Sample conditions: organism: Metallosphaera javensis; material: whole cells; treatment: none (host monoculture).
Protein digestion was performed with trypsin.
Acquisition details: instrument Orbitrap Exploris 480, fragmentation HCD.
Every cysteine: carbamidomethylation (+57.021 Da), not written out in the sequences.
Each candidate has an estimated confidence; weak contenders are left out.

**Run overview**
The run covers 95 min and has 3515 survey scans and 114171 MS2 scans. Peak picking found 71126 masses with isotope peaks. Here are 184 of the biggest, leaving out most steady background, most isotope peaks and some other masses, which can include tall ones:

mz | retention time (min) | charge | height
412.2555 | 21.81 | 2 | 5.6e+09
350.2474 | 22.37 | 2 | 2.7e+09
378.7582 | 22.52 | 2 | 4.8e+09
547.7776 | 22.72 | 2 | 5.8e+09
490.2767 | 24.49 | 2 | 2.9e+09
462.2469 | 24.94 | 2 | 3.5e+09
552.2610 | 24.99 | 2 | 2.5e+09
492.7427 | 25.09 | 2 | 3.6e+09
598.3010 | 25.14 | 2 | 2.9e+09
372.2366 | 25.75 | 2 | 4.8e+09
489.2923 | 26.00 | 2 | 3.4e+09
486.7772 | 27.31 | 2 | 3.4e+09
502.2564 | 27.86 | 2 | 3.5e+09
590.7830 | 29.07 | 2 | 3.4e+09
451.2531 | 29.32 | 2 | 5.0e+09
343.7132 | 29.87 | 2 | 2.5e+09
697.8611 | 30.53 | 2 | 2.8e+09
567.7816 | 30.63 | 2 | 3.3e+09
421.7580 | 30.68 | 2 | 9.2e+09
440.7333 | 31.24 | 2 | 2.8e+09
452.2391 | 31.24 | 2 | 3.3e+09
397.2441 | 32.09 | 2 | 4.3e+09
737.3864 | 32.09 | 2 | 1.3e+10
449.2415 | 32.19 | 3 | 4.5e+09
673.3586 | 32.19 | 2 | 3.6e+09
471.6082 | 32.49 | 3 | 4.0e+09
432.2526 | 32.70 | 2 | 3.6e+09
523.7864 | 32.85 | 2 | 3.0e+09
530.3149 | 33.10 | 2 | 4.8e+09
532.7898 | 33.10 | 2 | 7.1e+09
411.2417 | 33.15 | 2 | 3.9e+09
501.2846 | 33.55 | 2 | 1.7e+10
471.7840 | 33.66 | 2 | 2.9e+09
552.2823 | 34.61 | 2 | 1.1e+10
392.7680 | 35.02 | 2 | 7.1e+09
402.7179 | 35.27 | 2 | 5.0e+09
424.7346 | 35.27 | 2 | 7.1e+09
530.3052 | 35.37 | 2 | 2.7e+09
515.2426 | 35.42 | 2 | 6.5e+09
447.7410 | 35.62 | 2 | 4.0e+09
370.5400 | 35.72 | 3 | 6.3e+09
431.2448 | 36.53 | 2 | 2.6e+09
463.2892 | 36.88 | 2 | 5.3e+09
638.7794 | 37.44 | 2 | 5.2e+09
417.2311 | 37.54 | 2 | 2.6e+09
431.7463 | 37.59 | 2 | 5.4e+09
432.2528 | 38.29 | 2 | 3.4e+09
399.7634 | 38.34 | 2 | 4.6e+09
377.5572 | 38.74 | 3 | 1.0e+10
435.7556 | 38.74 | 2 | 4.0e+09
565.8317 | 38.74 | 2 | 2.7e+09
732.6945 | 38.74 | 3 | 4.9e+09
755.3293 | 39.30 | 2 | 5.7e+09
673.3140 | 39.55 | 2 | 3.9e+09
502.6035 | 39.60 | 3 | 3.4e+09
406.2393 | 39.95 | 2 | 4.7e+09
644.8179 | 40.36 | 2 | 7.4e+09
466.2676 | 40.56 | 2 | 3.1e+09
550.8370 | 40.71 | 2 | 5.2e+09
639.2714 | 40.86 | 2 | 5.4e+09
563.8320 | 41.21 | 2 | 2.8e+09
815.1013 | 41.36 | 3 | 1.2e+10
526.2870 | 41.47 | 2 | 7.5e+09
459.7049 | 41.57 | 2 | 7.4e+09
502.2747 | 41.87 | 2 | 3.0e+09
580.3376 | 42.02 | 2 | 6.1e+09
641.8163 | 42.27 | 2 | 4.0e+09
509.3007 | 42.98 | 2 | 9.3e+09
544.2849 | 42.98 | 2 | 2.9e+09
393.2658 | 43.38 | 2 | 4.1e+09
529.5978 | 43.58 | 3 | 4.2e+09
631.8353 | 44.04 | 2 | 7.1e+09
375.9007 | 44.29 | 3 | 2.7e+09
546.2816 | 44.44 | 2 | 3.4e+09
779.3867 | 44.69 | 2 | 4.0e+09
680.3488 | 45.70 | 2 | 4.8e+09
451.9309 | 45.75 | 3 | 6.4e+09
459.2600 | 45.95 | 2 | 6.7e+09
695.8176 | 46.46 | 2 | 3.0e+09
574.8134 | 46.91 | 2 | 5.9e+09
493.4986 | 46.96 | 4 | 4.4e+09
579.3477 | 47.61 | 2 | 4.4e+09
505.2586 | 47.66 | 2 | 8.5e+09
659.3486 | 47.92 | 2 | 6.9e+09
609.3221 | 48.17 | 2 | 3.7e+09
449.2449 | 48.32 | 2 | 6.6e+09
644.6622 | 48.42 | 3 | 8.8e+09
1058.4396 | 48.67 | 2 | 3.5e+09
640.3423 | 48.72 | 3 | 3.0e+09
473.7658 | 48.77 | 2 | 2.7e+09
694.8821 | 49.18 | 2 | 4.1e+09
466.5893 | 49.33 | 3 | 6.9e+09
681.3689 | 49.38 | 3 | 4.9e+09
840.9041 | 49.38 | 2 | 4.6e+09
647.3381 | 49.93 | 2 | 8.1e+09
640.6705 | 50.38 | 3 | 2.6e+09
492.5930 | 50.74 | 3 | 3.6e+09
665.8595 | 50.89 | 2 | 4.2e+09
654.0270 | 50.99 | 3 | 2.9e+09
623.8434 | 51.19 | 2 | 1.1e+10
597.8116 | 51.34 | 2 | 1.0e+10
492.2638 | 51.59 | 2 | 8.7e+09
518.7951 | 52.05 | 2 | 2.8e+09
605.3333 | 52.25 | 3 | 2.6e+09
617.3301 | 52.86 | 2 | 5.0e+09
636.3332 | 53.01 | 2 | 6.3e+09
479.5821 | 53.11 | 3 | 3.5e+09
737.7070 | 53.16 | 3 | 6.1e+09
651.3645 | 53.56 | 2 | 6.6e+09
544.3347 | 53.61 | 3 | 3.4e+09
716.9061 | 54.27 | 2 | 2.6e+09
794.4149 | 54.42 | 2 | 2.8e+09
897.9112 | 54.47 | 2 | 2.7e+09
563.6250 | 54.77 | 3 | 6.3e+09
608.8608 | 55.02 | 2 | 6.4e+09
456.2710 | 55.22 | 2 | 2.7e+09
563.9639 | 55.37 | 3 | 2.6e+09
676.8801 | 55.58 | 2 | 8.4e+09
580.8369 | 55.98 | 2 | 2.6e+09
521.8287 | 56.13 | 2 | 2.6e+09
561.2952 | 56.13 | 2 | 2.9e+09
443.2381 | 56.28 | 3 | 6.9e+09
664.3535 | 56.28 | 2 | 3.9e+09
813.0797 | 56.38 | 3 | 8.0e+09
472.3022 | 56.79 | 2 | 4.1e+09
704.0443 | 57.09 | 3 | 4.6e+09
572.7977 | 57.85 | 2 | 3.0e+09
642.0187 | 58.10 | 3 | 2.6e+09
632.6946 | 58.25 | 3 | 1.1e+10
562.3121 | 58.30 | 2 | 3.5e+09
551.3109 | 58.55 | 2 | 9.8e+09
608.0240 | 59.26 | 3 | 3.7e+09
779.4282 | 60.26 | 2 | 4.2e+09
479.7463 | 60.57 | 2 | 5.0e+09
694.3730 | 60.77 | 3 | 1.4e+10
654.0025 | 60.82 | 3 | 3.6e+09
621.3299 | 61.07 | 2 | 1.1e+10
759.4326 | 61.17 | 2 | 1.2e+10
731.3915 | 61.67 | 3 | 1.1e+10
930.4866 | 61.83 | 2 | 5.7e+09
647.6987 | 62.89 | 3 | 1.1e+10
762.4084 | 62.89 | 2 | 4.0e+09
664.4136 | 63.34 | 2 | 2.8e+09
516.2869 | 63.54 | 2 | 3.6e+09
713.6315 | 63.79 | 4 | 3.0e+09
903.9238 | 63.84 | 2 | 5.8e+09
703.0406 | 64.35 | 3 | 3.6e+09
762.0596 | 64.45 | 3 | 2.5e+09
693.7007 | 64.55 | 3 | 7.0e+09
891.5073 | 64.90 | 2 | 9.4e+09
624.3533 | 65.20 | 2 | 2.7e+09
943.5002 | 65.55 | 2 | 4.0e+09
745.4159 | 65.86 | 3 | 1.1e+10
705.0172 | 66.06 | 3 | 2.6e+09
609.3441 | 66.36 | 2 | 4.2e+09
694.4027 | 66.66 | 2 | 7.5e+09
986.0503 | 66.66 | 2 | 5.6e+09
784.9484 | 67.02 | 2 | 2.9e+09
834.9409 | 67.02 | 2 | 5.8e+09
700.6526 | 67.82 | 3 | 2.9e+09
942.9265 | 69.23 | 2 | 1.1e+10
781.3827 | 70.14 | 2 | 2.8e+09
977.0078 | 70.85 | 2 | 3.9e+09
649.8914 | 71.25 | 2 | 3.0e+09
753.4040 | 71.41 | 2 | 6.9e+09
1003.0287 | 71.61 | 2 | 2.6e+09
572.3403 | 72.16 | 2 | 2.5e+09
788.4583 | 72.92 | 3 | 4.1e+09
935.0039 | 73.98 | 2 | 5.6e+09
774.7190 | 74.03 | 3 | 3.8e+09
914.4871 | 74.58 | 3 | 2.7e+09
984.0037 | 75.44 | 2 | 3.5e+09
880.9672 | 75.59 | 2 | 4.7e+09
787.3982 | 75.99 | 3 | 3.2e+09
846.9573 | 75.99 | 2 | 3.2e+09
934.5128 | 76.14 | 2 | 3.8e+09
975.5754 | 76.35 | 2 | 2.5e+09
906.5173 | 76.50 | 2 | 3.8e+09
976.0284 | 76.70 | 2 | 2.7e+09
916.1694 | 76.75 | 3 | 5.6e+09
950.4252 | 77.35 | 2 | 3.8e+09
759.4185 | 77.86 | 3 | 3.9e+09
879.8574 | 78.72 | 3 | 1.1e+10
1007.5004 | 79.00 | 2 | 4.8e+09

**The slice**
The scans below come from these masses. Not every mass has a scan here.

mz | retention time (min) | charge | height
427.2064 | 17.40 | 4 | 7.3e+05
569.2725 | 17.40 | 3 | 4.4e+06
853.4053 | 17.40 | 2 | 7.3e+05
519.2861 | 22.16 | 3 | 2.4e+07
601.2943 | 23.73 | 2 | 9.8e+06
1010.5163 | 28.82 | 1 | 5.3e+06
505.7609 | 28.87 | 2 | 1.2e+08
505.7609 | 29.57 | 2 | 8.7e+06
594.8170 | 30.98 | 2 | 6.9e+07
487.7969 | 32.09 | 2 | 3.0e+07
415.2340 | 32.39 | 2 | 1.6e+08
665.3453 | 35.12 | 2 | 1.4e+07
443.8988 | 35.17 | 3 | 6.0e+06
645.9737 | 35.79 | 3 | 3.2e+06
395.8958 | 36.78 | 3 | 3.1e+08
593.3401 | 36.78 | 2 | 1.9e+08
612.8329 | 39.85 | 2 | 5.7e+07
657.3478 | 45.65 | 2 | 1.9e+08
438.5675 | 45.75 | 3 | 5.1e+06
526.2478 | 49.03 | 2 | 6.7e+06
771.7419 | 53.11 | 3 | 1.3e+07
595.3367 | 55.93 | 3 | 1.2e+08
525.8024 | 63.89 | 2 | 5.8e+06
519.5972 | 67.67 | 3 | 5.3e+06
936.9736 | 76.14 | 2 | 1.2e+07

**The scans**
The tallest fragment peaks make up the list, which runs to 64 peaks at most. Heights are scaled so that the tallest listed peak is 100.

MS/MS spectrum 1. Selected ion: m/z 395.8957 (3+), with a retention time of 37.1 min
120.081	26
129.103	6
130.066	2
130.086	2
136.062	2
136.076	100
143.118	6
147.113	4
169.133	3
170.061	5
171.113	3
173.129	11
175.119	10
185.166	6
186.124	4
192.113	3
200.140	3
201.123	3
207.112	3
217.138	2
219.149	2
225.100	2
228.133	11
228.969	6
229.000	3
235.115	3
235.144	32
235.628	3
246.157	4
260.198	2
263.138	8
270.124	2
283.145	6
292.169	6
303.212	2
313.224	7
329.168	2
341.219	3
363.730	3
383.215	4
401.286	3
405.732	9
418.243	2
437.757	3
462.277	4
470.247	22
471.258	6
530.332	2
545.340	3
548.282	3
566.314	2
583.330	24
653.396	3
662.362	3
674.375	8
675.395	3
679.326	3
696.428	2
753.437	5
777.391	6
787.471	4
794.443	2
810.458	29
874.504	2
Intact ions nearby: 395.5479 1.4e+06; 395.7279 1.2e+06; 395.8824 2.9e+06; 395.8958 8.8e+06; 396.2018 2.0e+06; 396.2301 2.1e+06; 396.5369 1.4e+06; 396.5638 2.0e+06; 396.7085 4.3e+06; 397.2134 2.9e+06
Assigned peaks: 175.119 y1+, 246.157 y2+, 383.215 y3+, 192.113 y3++, 470.247 y4+, 235.628 y4++, 583.330 y5+, 292.169 y5++, 753.437 y7+, 810.458 y8+, 405.732 y8++, 462.277 y9++, 263.138 b2+, 235.144 a2+, 143.118 IG-CO internal, 171.113 IG internal, 173.129 LS-CO internal, 201.123 LS internal, 225.100 SH internal, 228.133 IGG internal, 341.219 IGGI internal, 136.076 imm. Y
Top candidate: YVIGGILSHAR
Estimated confidence: confident, 99%

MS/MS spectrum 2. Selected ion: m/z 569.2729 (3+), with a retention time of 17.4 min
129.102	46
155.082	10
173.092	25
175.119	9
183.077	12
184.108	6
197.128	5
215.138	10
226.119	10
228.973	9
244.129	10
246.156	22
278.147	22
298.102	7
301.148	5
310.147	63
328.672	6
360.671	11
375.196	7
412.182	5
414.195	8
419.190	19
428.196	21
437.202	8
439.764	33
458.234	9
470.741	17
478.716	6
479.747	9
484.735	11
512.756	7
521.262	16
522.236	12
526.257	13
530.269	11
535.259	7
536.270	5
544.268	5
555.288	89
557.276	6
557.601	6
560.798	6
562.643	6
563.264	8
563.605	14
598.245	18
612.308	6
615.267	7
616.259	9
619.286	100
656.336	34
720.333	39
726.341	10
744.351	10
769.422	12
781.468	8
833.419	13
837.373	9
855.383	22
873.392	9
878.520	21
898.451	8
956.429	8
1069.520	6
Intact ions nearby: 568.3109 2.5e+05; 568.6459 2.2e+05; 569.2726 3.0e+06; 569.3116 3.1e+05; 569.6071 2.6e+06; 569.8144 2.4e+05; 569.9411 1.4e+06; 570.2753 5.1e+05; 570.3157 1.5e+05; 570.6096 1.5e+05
Assigned peaks: 175.119 y1+, 246.156 y2+, 375.196 y3+, 522.236 y4+, 619.286 y5+, 310.147 y5++, 720.333 y6+, 360.671 y6++, 833.419 y7+, 526.257 y14+++, 616.259 b6+, 744.351 b7+, 873.392 b8+, 437.202 b8++, 544.268 b10++, 458.234 y4-CH4SO+, 555.288 y5-CH4SO+, 278.147 y5-CH4SO++, 656.336 y6-CH4SO+, 328.672 y6-CH4SO++, 769.422 y7-CH4SO+, 183.077 b2-H2O+, 298.102 b3-H2O+, 598.245 b6-H2O+, 726.341 b7-H2O+, 855.383 b8-H2O+, 428.196 b8-H2O++, 484.735 b9-H2O++, 1069.520 b10-H2O+, 535.259 b10-H2O++, 173.092 a2+, 563.264 precursor-H2O+++, 197.128 IT-H2O internal, 215.138 IT internal, 244.129 DK internal, 301.148 DKG internal
Top candidate: EADKGDKEITPM[+15.9949]EAR
Estimated confidence: confident, 99%

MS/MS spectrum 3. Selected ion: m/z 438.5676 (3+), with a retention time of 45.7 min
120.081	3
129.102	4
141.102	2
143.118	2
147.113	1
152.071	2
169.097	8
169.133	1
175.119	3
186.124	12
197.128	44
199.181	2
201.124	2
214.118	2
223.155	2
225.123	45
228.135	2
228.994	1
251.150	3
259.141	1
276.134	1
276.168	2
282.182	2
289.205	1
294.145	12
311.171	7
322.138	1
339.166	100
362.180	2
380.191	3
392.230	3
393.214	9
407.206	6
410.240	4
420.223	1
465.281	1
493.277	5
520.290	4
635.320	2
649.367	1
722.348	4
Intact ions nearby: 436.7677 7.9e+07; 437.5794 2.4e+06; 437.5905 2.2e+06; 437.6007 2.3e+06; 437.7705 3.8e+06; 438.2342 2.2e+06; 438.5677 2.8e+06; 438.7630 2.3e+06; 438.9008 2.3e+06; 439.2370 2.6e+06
Assigned peaks: 175.119 y1+, 276.168 y2+, 407.206 y3+, 520.290 y4+, 635.320 y5+, 722.348 y6+, 251.150 b2+, 380.191 b3+, 493.277 b4+, 259.141 y2-NH3+, 362.180 b3-H2O+, 223.155 a2+, 465.281 a4+
Top candidate: HIELVSDIMTR
Estimated confidence: probable, 90%

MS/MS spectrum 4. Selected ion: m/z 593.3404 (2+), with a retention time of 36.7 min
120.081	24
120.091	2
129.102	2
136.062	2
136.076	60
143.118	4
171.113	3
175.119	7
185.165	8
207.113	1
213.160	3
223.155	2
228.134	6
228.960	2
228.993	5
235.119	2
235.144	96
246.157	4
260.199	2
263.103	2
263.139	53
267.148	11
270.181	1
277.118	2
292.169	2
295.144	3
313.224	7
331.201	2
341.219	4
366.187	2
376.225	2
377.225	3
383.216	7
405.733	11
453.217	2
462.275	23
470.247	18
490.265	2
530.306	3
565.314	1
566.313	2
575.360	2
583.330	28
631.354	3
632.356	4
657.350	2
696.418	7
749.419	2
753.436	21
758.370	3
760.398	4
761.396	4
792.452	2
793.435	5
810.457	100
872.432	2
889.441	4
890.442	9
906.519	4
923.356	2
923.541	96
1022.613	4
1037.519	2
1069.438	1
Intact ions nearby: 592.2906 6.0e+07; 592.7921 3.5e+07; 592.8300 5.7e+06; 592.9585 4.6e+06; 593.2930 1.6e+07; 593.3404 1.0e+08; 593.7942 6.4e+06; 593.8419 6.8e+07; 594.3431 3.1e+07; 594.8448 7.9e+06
The same neutral mass as scan 1, at another charge and at about the same time. Shared peaks include that scan's y3+, y4+, y5+, y5++, y7+, y8+, y8++ and y9++.
Assigned peaks: 175.119 y1+, 246.157 y2+, 383.216 y3+, 470.247 y4+, 583.330 y5+, 292.169 y5++, 696.418 y6+, 753.436 y7+, 377.225 y7++, 810.457 y8+, 405.733 y8++, 923.541 y9+, 462.275 y9++, 1022.613 y10+, 263.139 b2+, 376.225 b3+, 490.265 b5+, 366.187 y3-NH3+, 453.217 y4-NH3+, 792.452 y8-H2O+, 793.435 y8-NH3+, 906.519 y9-NH3+, 235.144 a2+, 143.118 IG-CO internal, 171.113 IG internal, 185.165 VI-CO internal, 213.160 VI internal, 228.134 IGG internal, 270.181 VIG internal, 341.219 IGGI internal, 136.076 imm. Y
Top candidate: YVIGGILSHAR
Estimated confidence: confident, 99%
Apparently also in the isolation window: FFEETGAINR, charge 2, m/z 592.29; its peaks: 295.144 b2+, 530.306 y5+, 631.354 y6+, 760.398 y7+, 889.441 y8+

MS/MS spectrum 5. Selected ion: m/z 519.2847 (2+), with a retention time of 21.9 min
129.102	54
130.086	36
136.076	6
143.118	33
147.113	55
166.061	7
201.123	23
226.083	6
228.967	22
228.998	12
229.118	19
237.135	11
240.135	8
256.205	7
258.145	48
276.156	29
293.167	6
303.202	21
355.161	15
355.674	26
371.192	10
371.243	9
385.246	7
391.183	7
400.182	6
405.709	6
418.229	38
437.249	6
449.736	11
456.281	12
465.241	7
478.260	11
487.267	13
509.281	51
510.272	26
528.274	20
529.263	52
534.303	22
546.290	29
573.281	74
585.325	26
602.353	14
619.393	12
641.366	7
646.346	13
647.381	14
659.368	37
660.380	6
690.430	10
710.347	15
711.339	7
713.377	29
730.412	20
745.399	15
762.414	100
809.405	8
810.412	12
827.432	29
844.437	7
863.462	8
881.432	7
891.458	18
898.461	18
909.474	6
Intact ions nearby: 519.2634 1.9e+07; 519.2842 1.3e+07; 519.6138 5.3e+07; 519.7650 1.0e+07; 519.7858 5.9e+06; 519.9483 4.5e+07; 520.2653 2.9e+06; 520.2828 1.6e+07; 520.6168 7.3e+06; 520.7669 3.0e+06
Assigned peaks: 147.113 y1+, 276.156 y2+, 391.183 y3+, 371.243 b3+, 534.303 b4+, 647.381 b5+, 762.414 b6+, 891.458 b7+, 129.102 y1-H2O+, 130.086 y1-NH3+, 258.145 y2-H2O+, 619.393 a5+, 863.462 a7+, 136.076 imm. Y
Top candidate: RTIYIDEK
Estimated confidence: likely, 75%

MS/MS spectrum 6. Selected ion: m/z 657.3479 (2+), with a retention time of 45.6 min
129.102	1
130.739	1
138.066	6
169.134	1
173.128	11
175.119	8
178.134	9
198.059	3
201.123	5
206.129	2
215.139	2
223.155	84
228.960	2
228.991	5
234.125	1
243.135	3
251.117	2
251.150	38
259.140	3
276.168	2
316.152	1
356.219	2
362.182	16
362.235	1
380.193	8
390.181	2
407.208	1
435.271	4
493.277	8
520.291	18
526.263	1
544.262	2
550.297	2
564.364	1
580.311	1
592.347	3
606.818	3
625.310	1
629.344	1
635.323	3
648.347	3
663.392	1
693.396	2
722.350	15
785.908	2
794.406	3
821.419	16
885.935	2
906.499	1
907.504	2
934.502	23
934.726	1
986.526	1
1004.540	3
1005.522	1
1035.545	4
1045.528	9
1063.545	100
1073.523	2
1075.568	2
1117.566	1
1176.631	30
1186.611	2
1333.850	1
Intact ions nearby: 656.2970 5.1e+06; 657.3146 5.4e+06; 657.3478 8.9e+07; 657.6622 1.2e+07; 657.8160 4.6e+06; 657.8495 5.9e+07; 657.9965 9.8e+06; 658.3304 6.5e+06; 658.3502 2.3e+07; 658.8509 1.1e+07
The same neutral mass as scan 3, in a different charge state and at about the same time. Recurring here: scan 3's b3+, b4+, y1+, y2+, y3+, y4+, y5+ and y6+.
Assigned peaks: 175.119 y1+, 276.168 y2+, 407.208 y3+, 520.291 y4+, 635.323 y5+, 722.350 y6+, 821.419 y7+, 934.502 y8+, 1063.545 y9+, 1176.631 y10+, 251.150 b2+, 380.193 b3+, 493.277 b4+, 592.347 b5+, 794.406 b7+, 259.140 y2-NH3+, 390.181 y3-NH3+, 1045.528 y9-H2O+, 580.311 y10-NH3++, 362.182 b3-H2O+, 223.155 a2+, 648.347 precursor-H2O++, 215.139 IE-CO internal, 243.135 IE internal, 316.152 SDI internal, 356.219 IEL internal
Top candidate: HIELVSDIMTR
Estimated confidence: confident, 99%

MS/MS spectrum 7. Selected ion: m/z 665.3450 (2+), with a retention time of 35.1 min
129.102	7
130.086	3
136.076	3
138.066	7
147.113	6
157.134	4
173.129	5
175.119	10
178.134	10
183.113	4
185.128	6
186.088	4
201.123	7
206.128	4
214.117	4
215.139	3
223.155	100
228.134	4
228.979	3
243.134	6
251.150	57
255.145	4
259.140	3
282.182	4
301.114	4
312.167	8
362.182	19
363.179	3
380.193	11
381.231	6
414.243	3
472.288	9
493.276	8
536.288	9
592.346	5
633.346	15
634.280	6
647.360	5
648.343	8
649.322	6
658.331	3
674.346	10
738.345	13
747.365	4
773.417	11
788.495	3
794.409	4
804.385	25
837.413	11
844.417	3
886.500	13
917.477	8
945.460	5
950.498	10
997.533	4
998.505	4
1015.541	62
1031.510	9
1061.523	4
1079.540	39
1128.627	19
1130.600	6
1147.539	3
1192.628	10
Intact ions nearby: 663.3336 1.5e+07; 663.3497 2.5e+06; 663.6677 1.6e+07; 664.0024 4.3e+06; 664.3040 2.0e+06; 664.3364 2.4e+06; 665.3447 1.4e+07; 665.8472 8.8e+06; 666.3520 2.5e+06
Against scan 6, this peptide measures about 15.99 Da heavier. Shared peaks include scan 6's b2+, b3+, b4+, b5+, b7+ and y1+. Shifted by that mass: scan 6's y4+ to 536.288, y6+ to 738.345, y7+ to 837.413, y8+ to 950.498, y9+ to 1079.540.
Assigned peaks: 175.119 y1+, 536.288 y4+, 738.345 y6+, 837.413 y7+, 950.498 y8+, 1079.540 y9+, 1192.628 y10+, 251.150 b2+, 380.193 b3+, 493.276 b4+, 592.346 b5+, 794.409 b7+, 259.140 y2-NH3+, 472.288 y4-CH4SO+, 674.346 y6-CH4SO+, 773.417 y7-CH4SO+, 886.500 y8-CH4SO+, 1015.541 y9-CH4SO+, 1061.523 y9-H2O+, 1128.627 y10-CH4SO+, 362.182 b3-H2O+, 223.155 a2+, 633.346 precursor-CH4SO++, 215.139 IE-CO internal, 243.134 IE internal
Top candidate: HIELVSDIM[+15.9949]TR
Estimated confidence: confident, 99%

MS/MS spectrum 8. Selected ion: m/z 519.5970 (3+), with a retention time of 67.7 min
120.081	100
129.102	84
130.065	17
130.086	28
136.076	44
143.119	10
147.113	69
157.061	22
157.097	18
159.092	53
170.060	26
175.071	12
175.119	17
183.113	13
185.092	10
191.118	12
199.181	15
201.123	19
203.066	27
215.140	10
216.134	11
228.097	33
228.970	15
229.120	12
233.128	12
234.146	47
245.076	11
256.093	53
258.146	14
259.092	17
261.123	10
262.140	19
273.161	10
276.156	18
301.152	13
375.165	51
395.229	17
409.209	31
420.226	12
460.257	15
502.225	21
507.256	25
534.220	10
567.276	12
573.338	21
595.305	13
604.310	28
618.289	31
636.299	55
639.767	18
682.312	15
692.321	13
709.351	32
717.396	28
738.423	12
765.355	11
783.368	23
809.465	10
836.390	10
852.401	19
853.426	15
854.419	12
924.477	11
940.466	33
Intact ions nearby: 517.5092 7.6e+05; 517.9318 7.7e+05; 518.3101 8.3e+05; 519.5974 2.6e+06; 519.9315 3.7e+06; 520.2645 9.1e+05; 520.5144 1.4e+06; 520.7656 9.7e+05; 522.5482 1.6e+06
Assigned peaks: 147.113 y1+, 262.140 y2+, 409.209 y3+, 595.305 y5+, 709.351 y6+, 604.310 b5+, 717.396 b6+, 129.102 y1-H2O+, 130.086 y1-NH3+, 692.321 y6-NH3+, 301.152 NSV internal, 120.081 imm. F
Top candidate: KNVFDLMNSVFDK
Estimated confidence: confident, 99%

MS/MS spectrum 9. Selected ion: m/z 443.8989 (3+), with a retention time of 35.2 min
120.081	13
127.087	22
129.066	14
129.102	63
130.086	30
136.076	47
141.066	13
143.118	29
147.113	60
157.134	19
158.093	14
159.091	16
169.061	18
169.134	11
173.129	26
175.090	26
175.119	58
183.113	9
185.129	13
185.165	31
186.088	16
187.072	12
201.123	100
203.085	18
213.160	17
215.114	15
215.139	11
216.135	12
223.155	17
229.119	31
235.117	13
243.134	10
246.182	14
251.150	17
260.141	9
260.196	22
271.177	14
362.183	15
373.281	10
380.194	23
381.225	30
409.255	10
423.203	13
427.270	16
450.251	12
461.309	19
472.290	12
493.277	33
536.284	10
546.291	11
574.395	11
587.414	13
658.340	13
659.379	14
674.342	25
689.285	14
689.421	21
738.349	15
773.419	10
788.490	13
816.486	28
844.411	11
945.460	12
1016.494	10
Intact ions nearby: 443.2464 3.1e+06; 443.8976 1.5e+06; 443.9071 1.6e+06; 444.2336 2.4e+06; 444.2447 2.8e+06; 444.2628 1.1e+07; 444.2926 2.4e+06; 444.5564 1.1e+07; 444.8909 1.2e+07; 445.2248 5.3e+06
The same neutral mass as scan 7, in a different charge state and at about the same time. Shared peaks include scan 7's b2+, b3+, b4+, y1+, y4+ and y6+.
Assigned peaks: 175.119 y1+, 423.203 y3+, 536.284 y4+, 738.349 y6+, 251.150 b2+, 380.194 b3+, 493.277 b4+, 158.093 y1-NH3+, 472.290 y4-CH4SO+, 773.419 y7-CH4SO+, 362.183 b3-H2O+, 223.155 a2+
Top candidate: HIELVSDIM[+15.9949]TR
Estimated confidence: confident, 99%

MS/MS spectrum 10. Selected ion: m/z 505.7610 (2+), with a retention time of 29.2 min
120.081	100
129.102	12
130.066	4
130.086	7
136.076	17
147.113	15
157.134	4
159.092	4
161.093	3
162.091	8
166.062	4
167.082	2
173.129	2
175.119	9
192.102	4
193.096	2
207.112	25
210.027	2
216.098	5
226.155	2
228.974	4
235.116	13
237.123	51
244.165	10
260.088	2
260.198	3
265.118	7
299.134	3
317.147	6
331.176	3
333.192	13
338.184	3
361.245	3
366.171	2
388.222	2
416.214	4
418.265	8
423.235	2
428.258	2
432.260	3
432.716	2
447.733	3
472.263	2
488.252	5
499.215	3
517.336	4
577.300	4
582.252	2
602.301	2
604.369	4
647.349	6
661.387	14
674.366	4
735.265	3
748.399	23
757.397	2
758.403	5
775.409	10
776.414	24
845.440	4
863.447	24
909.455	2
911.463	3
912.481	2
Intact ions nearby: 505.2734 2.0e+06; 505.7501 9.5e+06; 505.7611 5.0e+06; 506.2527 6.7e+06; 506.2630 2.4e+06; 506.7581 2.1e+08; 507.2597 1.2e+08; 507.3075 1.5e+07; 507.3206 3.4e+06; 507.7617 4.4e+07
Assigned peaks: 147.113 y1+, 260.198 y2+, 361.245 y3+, 418.265 y4+, 517.336 y5+, 604.369 y6+, 661.387 y7+, 776.414 y8+, 863.447 y9+, 129.102 y1-H2O+, 130.086 y1-NH3+, 758.403 y8-H2O+, 845.440 y9-H2O+, 207.112 a2+, 260.088 SDG internal, 120.081 imm. F
Top candidate: FSDGSVGTIK
Estimated confidence: confident, 99%

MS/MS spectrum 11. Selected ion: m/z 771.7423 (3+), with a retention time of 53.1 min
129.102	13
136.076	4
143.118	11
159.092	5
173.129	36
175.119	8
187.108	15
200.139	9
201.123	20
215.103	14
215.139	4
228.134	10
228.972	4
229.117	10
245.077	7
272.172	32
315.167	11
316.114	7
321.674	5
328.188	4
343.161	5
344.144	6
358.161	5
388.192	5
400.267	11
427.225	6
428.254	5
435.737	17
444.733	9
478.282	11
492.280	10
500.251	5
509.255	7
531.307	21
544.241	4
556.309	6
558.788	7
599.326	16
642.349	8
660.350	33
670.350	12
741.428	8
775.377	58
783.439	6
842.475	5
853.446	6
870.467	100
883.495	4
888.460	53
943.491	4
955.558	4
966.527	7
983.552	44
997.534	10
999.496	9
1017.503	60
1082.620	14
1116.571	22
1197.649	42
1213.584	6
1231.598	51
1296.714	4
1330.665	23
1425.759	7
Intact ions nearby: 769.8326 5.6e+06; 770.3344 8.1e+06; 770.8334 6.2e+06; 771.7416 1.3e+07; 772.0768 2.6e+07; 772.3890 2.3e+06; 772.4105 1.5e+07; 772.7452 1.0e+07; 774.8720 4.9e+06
Assigned peaks: nothing assigned
Top candidate: unidentified

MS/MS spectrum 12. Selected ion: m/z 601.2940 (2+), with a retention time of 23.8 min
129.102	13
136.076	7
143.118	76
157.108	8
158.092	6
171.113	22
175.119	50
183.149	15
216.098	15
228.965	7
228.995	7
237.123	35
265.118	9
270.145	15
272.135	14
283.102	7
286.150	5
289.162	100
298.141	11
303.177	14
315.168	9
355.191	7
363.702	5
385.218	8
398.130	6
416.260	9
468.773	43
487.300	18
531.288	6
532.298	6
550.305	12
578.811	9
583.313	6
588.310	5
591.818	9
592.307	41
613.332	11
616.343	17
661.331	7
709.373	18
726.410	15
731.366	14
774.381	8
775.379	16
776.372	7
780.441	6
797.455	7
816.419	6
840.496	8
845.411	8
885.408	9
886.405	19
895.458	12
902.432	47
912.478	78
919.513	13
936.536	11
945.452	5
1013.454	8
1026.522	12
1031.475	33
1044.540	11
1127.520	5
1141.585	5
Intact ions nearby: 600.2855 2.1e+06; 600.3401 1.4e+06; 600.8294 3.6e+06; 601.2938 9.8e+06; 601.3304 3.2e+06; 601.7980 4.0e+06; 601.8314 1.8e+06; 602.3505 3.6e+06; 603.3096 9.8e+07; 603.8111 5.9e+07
Assigned peaks: 175.119 y1+, 303.177 y2+, 416.260 y3+, 487.300 y4+, 616.343 y5+, 731.366 y6+, 845.411 y7+, 902.432 y8+, 1031.475 y9+, 171.113 b2+, 157.108 y1-H2O+, 158.092 y1-NH3+, 286.150 y2-NH3+, 885.408 y8-NH3+, 1013.454 y9-H2O+, 1127.520 y10-NH3+, 143.118 a2+
Top candidate: GIEGNDEAIQR
Estimated confidence: confident, 99%

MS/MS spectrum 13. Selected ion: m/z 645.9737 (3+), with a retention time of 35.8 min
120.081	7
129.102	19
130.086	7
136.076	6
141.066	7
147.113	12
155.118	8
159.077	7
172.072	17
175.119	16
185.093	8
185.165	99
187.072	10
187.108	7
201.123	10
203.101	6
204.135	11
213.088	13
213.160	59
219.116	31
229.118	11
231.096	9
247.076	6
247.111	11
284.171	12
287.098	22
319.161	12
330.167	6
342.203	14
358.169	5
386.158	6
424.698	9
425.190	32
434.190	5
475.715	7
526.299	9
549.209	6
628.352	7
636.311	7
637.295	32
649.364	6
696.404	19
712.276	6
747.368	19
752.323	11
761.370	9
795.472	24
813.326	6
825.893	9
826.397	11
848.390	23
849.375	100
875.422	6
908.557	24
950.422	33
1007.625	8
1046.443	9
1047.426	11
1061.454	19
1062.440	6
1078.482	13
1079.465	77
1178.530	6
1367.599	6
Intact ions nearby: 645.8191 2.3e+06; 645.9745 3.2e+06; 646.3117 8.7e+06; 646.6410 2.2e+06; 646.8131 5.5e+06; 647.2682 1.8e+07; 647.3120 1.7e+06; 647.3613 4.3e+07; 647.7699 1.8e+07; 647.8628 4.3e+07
Assigned peaks: 147.113 y1+, 284.171 y2+, 761.370 y12++, 825.893 y13++, 875.422 y14++, 187.072 b2+, 129.102 y1-H2O+, 130.086 y1-NH3+, 159.077 a2+, 120.081 imm. F, 136.076 imm. Y, 826.397 y13++ iso1
Top candidate: ADVEEIEYRN[+0.9840]GEFVHK
Estimated confidence: likely, 70%

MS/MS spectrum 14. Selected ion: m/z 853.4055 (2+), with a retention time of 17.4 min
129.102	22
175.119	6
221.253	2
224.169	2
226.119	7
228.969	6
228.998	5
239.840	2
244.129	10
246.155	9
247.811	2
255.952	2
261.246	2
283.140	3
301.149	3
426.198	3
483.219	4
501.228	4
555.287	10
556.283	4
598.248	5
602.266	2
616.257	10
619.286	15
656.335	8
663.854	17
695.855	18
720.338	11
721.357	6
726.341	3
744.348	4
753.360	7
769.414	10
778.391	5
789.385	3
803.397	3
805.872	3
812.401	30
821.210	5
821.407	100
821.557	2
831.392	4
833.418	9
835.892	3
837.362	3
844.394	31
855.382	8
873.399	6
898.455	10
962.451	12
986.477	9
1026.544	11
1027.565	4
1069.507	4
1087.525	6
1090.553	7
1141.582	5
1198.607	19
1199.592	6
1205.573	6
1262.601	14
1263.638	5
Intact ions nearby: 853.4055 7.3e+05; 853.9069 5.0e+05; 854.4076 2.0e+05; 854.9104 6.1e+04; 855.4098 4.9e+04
Same neutral mass as scan 2, at another charge and at about the same time. The peaks in common include scan 2's b6+, b7+, b8+, y1+, y2+, y5+, y6+ and y7+.
Assigned peaks: 175.119 y1+, 246.155 y2+, 619.286 y5+, 720.338 y6+, 833.418 y7+, 962.451 y8+, 1090.553 y9+, 1205.573 y10+, 1262.601 y11+, 695.855 y12++, 753.360 y13++, 501.228 b5+, 616.257 b6+, 744.348 b7+, 873.399 b8+, 986.477 b9+, 1087.525 b10+, 555.287 y5-CH4SO+, 602.266 y5-NH3+, 656.335 y6-CH4SO+, 769.414 y7-CH4SO+, 898.455 y8-CH4SO+, 1141.582 y10-CH4SO+, 1198.607 y11-CH4SO+, 663.854 y12-CH4SO++, 426.198 b4-H2O+, 483.219 b5-H2O+, 598.248 b6-H2O+, 726.341 b7-H2O+, 855.382 b8-H2O+, 1069.507 b10-H2O+, 821.407 precursor-CH4SO++, 844.394 precursor-H2O++, 301.149 DKG internal
Top candidate: EADKGDKEITPM[+15.9949]EAR
Estimated confidence: confident, 99%

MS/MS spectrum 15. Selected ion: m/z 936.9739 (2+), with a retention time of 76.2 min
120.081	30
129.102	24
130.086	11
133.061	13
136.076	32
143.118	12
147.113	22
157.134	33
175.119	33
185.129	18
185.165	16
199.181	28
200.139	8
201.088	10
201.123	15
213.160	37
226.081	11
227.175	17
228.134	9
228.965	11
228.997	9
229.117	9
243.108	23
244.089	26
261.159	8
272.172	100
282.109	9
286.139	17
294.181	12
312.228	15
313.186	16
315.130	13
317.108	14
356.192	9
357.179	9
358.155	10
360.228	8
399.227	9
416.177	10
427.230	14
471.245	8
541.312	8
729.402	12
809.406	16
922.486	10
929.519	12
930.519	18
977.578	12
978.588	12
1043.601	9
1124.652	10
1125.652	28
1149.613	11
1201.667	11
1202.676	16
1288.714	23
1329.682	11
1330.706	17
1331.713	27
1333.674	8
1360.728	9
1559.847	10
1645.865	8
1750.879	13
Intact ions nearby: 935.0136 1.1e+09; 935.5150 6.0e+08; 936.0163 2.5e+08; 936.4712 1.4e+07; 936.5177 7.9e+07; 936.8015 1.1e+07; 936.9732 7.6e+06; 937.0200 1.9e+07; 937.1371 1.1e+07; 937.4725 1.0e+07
Assigned peaks: 147.113 y1+, 809.406 y7+, 922.486 y8+, 1149.613 y10+, 201.088 b2+, 315.130 b3+, 129.102 y1-H2O+, 130.086 y1-NH3+, 120.081 imm. F, 136.076 imm. Y
Top candidate: AENFYVNLLGFVETQ[+0.9840]K
Estimated confidence: likely, 80%

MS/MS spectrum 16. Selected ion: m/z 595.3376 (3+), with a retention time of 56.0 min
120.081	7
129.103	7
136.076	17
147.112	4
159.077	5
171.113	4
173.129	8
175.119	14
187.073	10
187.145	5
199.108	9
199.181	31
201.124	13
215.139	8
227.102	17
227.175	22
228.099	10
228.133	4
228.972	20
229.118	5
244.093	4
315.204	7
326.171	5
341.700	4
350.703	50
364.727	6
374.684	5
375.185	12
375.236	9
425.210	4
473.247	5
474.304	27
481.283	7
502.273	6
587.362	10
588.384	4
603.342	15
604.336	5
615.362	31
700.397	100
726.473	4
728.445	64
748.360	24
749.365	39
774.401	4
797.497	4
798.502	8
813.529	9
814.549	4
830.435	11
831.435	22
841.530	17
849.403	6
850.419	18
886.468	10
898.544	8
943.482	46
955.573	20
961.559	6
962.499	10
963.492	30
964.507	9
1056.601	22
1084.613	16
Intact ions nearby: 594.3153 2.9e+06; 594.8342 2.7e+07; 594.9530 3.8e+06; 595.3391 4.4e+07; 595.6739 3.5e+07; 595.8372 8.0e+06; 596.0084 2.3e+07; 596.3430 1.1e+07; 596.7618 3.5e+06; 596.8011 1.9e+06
Assigned peaks: 175.119 y1+, 375.236 y3+, 474.304 y4+, 603.342 y5+, 700.397 y6+, 350.703 y6++, 886.468 y8+, 943.482 y9+, 502.273 b4+, 615.362 b5+, 728.445 b6+, 364.727 b6++, 841.530 b7+, 898.544 b8+, 955.573 b9+, 1084.613 b10+, 341.700 y6-H2O++, 587.362 a5+, 813.529 a7+, 159.077 GE-CO internal, 171.113 LG internal, 173.129 VT-CO internal, 187.073 GE internal, 187.145 TI-CO internal, 199.108 EP-CO internal, 199.181 IL-CO internal, 201.124 VT internal, 215.139 TI internal, 227.102 EP internal, 227.175 IL internal, 228.133 LGG internal, 229.118 EV internal, 244.093 GGE internal, 326.171 PEV internal, 120.081 imm. F
Top candidate: RPFTILLGGEPEVTVR
Estimated confidence: confident, 99%

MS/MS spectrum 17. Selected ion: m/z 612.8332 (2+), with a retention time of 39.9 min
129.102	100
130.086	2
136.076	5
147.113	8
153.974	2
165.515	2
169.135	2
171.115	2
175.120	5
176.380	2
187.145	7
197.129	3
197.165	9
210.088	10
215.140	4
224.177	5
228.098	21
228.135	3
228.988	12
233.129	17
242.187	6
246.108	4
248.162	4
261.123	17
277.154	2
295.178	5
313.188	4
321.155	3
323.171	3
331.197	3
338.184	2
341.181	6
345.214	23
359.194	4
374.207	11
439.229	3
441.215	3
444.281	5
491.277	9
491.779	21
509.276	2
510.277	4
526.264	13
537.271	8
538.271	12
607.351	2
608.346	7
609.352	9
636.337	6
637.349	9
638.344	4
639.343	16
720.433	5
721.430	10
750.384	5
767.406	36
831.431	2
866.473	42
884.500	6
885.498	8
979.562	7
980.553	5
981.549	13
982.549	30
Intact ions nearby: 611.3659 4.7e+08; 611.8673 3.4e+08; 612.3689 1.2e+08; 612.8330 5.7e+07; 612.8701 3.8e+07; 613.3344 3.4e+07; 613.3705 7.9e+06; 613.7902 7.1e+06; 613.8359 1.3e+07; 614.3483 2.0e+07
Assigned peaks: 175.120 y1+, 338.184 y2+, 439.229 y3+, 526.264 y4+, 639.343 y5+, 767.406 y6+, 866.473 y7+, 979.562 y8+, 246.108 b3+, 359.194 b4+, 321.155 y2-NH3+, 750.384 y6-NH3+, 228.098 b3-H2O+, 341.181 b4-H2O+, 331.197 a4+, 136.076 imm. Y
Top candidate: GSTIVQLSTYR
Estimated confidence: confident, 99%
Apparently also in the isolation window: KIPYIYVPTK, charge 2, m/z 611.37; its peaks: 147.113 y1+, 242.187 b2+, 248.162 y2+, 345.214 y3+, 444.281 y4+, 607.351 y5+, 720.433 y6+, 980.553 y8+

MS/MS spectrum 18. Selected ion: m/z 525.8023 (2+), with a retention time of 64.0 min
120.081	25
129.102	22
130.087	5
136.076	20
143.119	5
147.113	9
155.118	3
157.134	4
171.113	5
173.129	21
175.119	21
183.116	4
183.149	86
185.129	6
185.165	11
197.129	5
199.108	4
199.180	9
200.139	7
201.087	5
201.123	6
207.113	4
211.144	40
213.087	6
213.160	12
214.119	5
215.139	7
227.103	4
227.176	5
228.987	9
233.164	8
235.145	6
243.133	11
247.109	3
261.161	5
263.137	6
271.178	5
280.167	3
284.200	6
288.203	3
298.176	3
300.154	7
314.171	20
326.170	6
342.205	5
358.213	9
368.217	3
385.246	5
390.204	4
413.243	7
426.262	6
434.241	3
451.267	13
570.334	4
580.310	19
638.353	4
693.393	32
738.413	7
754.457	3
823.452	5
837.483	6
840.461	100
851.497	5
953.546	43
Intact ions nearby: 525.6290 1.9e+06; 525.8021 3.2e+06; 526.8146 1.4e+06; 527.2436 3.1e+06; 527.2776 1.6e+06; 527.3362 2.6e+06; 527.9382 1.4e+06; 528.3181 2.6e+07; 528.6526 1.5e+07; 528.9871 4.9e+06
Assigned peaks: 175.119 y1+, 288.203 y2+, 451.267 y3+, 580.310 y4+, 693.393 y5+, 840.461 y6+, 953.546 y7+, 211.144 b2+, 358.213 b3+, 271.178 y2-NH3+, 434.241 y3-NH3+, 183.149 a2+, 215.139 LE-CO internal, 233.164 LF-CO internal, 243.133 LE internal, 261.161 LF internal, 390.204 FLE internal, 120.081 imm. F, 136.076 imm. Y
Top candidate: PLFLEYLR
Estimated confidence: confident, 99%

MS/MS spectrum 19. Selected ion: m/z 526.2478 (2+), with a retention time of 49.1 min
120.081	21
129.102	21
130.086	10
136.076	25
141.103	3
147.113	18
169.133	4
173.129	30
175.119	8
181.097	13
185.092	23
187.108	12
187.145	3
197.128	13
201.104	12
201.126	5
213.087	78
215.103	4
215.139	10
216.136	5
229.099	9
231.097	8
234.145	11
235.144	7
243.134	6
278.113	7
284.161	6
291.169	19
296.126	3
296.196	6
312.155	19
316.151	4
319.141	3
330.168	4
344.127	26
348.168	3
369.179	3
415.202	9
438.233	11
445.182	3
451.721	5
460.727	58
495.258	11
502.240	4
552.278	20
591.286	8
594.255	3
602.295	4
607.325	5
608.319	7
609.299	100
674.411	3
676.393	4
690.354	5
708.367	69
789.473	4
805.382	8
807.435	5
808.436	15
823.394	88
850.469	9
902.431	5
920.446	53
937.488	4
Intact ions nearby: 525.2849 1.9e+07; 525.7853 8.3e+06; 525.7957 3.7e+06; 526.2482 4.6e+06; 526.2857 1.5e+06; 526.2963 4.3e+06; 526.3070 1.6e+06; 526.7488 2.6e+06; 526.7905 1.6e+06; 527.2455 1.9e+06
Assigned peaks: 147.113 y1+, 234.145 y2+, 291.169 y3+, 438.233 y4+, 495.258 y5+, 552.278 y6+, 609.299 y7+, 708.367 y8+, 823.394 y9+, 920.446 y10+, 460.727 y10++, 229.099 b2+, 344.127 b3+, 129.102 y1-H2O+, 130.086 y1-NH3+, 216.136 y2-H2O+, 591.286 y7-H2O+, 690.354 y8-H2O+, 805.382 y9-H2O+, 902.431 y10-H2O+, 451.721 y10-H2O++, 201.104 a2+, 185.092 PD-CO internal, 187.108 DV-CO internal, 213.087 PD internal, 215.103 DV internal, 312.155 PDV internal, 319.141 GGGF internal, 369.179 PDVG internal, 120.081 imm. F
Top candidate: MPDVGGGFGSK
Estimated confidence: confident, 99%

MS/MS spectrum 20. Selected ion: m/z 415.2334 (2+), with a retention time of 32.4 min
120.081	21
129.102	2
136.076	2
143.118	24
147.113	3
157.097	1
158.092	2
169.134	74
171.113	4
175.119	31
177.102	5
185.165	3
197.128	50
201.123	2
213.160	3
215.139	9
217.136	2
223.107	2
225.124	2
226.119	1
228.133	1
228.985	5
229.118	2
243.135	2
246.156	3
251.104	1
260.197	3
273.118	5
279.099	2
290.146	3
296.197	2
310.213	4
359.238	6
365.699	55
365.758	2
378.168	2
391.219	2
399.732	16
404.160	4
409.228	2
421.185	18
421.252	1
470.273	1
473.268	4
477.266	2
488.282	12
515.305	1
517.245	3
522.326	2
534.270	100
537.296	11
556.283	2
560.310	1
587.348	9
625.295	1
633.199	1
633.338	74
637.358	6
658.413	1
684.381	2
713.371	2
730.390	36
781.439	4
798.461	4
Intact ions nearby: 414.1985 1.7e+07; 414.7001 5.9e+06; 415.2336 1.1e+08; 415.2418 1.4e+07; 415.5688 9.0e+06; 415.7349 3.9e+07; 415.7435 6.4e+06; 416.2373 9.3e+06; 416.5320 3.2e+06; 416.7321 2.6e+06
Assigned peaks: 175.119 y1+, 290.146 y2+, 421.185 y3+, 534.270 y4+, 633.338 y5+, 730.390 y6+, 365.699 y6++, 197.128 b2+, 296.197 b3+, 158.092 y1-NH3+, 273.118 y2-NH3+, 404.160 y3-NH3+, 517.245 y4-NH3+, 713.371 y6-NH3+, 169.134 a2+, 185.165 VL-CO internal, 213.160 VL internal, 310.213 PVL internal, 556.283 PVLMD internal
Top candidate: VPVLMDR
Estimated confidence: confident, 99%

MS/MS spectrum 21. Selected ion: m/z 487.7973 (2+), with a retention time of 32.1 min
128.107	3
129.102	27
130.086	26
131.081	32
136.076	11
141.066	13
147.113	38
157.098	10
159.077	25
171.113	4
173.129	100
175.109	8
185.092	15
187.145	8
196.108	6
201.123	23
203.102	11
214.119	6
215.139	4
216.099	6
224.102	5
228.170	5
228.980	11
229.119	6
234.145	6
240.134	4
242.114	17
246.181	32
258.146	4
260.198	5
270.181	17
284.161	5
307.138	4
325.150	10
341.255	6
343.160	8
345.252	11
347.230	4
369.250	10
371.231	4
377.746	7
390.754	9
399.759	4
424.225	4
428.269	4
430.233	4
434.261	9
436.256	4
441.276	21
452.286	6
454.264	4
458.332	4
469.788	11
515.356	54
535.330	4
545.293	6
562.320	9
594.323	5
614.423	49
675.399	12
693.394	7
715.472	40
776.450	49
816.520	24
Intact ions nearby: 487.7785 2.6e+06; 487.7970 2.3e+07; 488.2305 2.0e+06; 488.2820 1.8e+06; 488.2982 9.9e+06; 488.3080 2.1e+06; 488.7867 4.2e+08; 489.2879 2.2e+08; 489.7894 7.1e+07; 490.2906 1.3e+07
Assigned peaks: 147.113 y1+, 246.181 y2+, 345.252 y3+, 458.332 y4+, 515.356 y5+, 614.423 y6+, 715.472 y7+, 816.520 y8+, 159.077 b2+, 129.102 y1-H2O+, 130.086 y1-NH3+, 228.170 y2-H2O+, 399.759 y8-H2O++, 141.066 b2-H2O+, 242.114 b3-H2O+, 343.160 b4-H2O+, 131.081 a2+, 157.098 VG internal, 171.113 GL internal, 175.109 TT-CO internal, 185.092 TT-H2O internal, 203.102 TT internal, 240.134 TVG-H2O internal, 258.146 TVG internal, 270.181 VGL internal, 369.250 VGLV internal, 371.231 TVGL internal
Top candidate: GTTTVGLVVK
Estimated confidence: confident, 99%
Apparently also in the isolation window: TVTLQSLSK, charge 2, m/z 488.79; its peaks: 201.123 b2+, 234.145 y2+, 347.230 y3+, 434.261 y4+, 562.320 y5+, 675.399 y6+, 776.450 y7+

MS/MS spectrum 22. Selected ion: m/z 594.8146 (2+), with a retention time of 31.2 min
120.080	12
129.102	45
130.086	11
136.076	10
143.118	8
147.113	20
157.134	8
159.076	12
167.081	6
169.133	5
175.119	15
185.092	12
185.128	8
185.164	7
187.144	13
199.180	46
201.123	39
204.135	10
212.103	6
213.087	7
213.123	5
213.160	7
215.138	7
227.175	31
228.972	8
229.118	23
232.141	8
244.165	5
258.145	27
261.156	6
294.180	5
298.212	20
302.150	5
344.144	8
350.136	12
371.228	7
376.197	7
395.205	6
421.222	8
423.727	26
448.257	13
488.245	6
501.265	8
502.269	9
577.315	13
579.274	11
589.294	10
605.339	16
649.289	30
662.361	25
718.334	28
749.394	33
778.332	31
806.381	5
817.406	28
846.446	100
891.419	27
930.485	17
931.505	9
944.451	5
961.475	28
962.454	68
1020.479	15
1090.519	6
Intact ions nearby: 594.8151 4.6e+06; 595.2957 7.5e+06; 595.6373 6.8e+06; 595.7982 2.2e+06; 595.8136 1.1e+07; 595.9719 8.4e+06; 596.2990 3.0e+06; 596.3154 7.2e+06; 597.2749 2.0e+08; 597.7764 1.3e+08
Assigned peaks: 175.119 y1+, 232.141 y2+, 376.197 y4+, 649.289 y7+, 778.332 y8+, 891.419 y9+, 962.454 y10+, 227.175 b2+, 298.212 b3+, 944.451 y10-H2O+, 199.180 a2+
Top candidate: IIALEGSEGSGR
Estimated confidence: confident, 99%

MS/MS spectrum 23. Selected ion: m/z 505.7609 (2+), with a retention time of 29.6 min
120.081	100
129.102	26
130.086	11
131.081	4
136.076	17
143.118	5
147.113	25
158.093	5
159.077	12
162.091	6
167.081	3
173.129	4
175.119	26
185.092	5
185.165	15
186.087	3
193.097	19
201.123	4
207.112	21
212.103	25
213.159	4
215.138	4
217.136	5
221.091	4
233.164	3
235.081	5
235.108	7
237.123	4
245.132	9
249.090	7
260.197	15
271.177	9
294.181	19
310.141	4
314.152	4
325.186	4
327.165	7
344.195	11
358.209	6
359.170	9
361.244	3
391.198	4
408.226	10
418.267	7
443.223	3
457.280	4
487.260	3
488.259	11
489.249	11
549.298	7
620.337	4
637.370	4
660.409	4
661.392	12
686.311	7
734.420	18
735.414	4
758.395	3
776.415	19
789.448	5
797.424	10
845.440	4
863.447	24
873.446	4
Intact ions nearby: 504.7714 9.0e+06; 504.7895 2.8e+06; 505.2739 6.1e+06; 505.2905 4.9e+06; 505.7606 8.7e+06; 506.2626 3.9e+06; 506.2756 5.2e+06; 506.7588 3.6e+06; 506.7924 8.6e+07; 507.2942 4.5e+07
Same precursor as scan 10 and at about the same time. The peaks in common include that scan's y1+, y2+, y3+, y4+, y7+, y8+ and y9+.
Assigned peaks: 147.113 y1+, 260.197 y2+, 361.244 y3+, 418.267 y4+, 661.392 y7+, 776.415 y8+, 863.447 y9+, 235.108 b2+, 129.102 y1-H2O+, 130.086 y1-NH3+, 845.440 y9-H2O+, 207.112 a2+, 120.081 imm. F
Top candidate: FSDGSVGTIK
Estimated confidence: confident, 99%

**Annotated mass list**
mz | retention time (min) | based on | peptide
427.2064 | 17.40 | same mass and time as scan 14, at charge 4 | EADKGDKEITPM[+15.9949]EAR
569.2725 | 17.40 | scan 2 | EADKGDKEITPM[+15.9949]EAR
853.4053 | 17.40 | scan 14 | EADKGDKEITPM[+15.9949]EAR
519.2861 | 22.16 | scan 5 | RTIYIDEK (uncertain)
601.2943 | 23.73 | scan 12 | GIEGNDEAIQR
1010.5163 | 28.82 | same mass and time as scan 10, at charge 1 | FSDGSVGTIK
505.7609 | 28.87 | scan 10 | FSDGSVGTIK
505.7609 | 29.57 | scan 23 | FSDGSVGTIK
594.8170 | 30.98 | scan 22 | IIALEGSEGSGR
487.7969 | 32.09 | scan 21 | GTTTVGLVVK
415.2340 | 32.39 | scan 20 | VPVLMDR
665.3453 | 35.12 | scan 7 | HIELVSDIM[+15.9949]TR
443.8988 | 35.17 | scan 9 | HIELVSDIM[+15.9949]TR
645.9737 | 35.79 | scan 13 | ADVEEIEYRN[+0.9840]GEFVHK (uncertain)
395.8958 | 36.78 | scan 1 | YVIGGILSHAR
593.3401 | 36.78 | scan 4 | YVIGGILSHAR
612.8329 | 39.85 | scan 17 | GSTIVQLSTYR
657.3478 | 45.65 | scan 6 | HIELVSDIMTR
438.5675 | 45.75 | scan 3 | HIELVSDIMTR
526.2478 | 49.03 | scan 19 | MPDVGGGFGSK
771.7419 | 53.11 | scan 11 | no label
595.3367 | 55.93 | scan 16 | RPFTILLGGEPEVTVR
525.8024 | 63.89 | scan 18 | PLFLEYLR
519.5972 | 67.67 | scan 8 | KNVFDLMNSVFDK
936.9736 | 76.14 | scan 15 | AENFYVNLLGFVETQ[+0.9840]K (uncertain)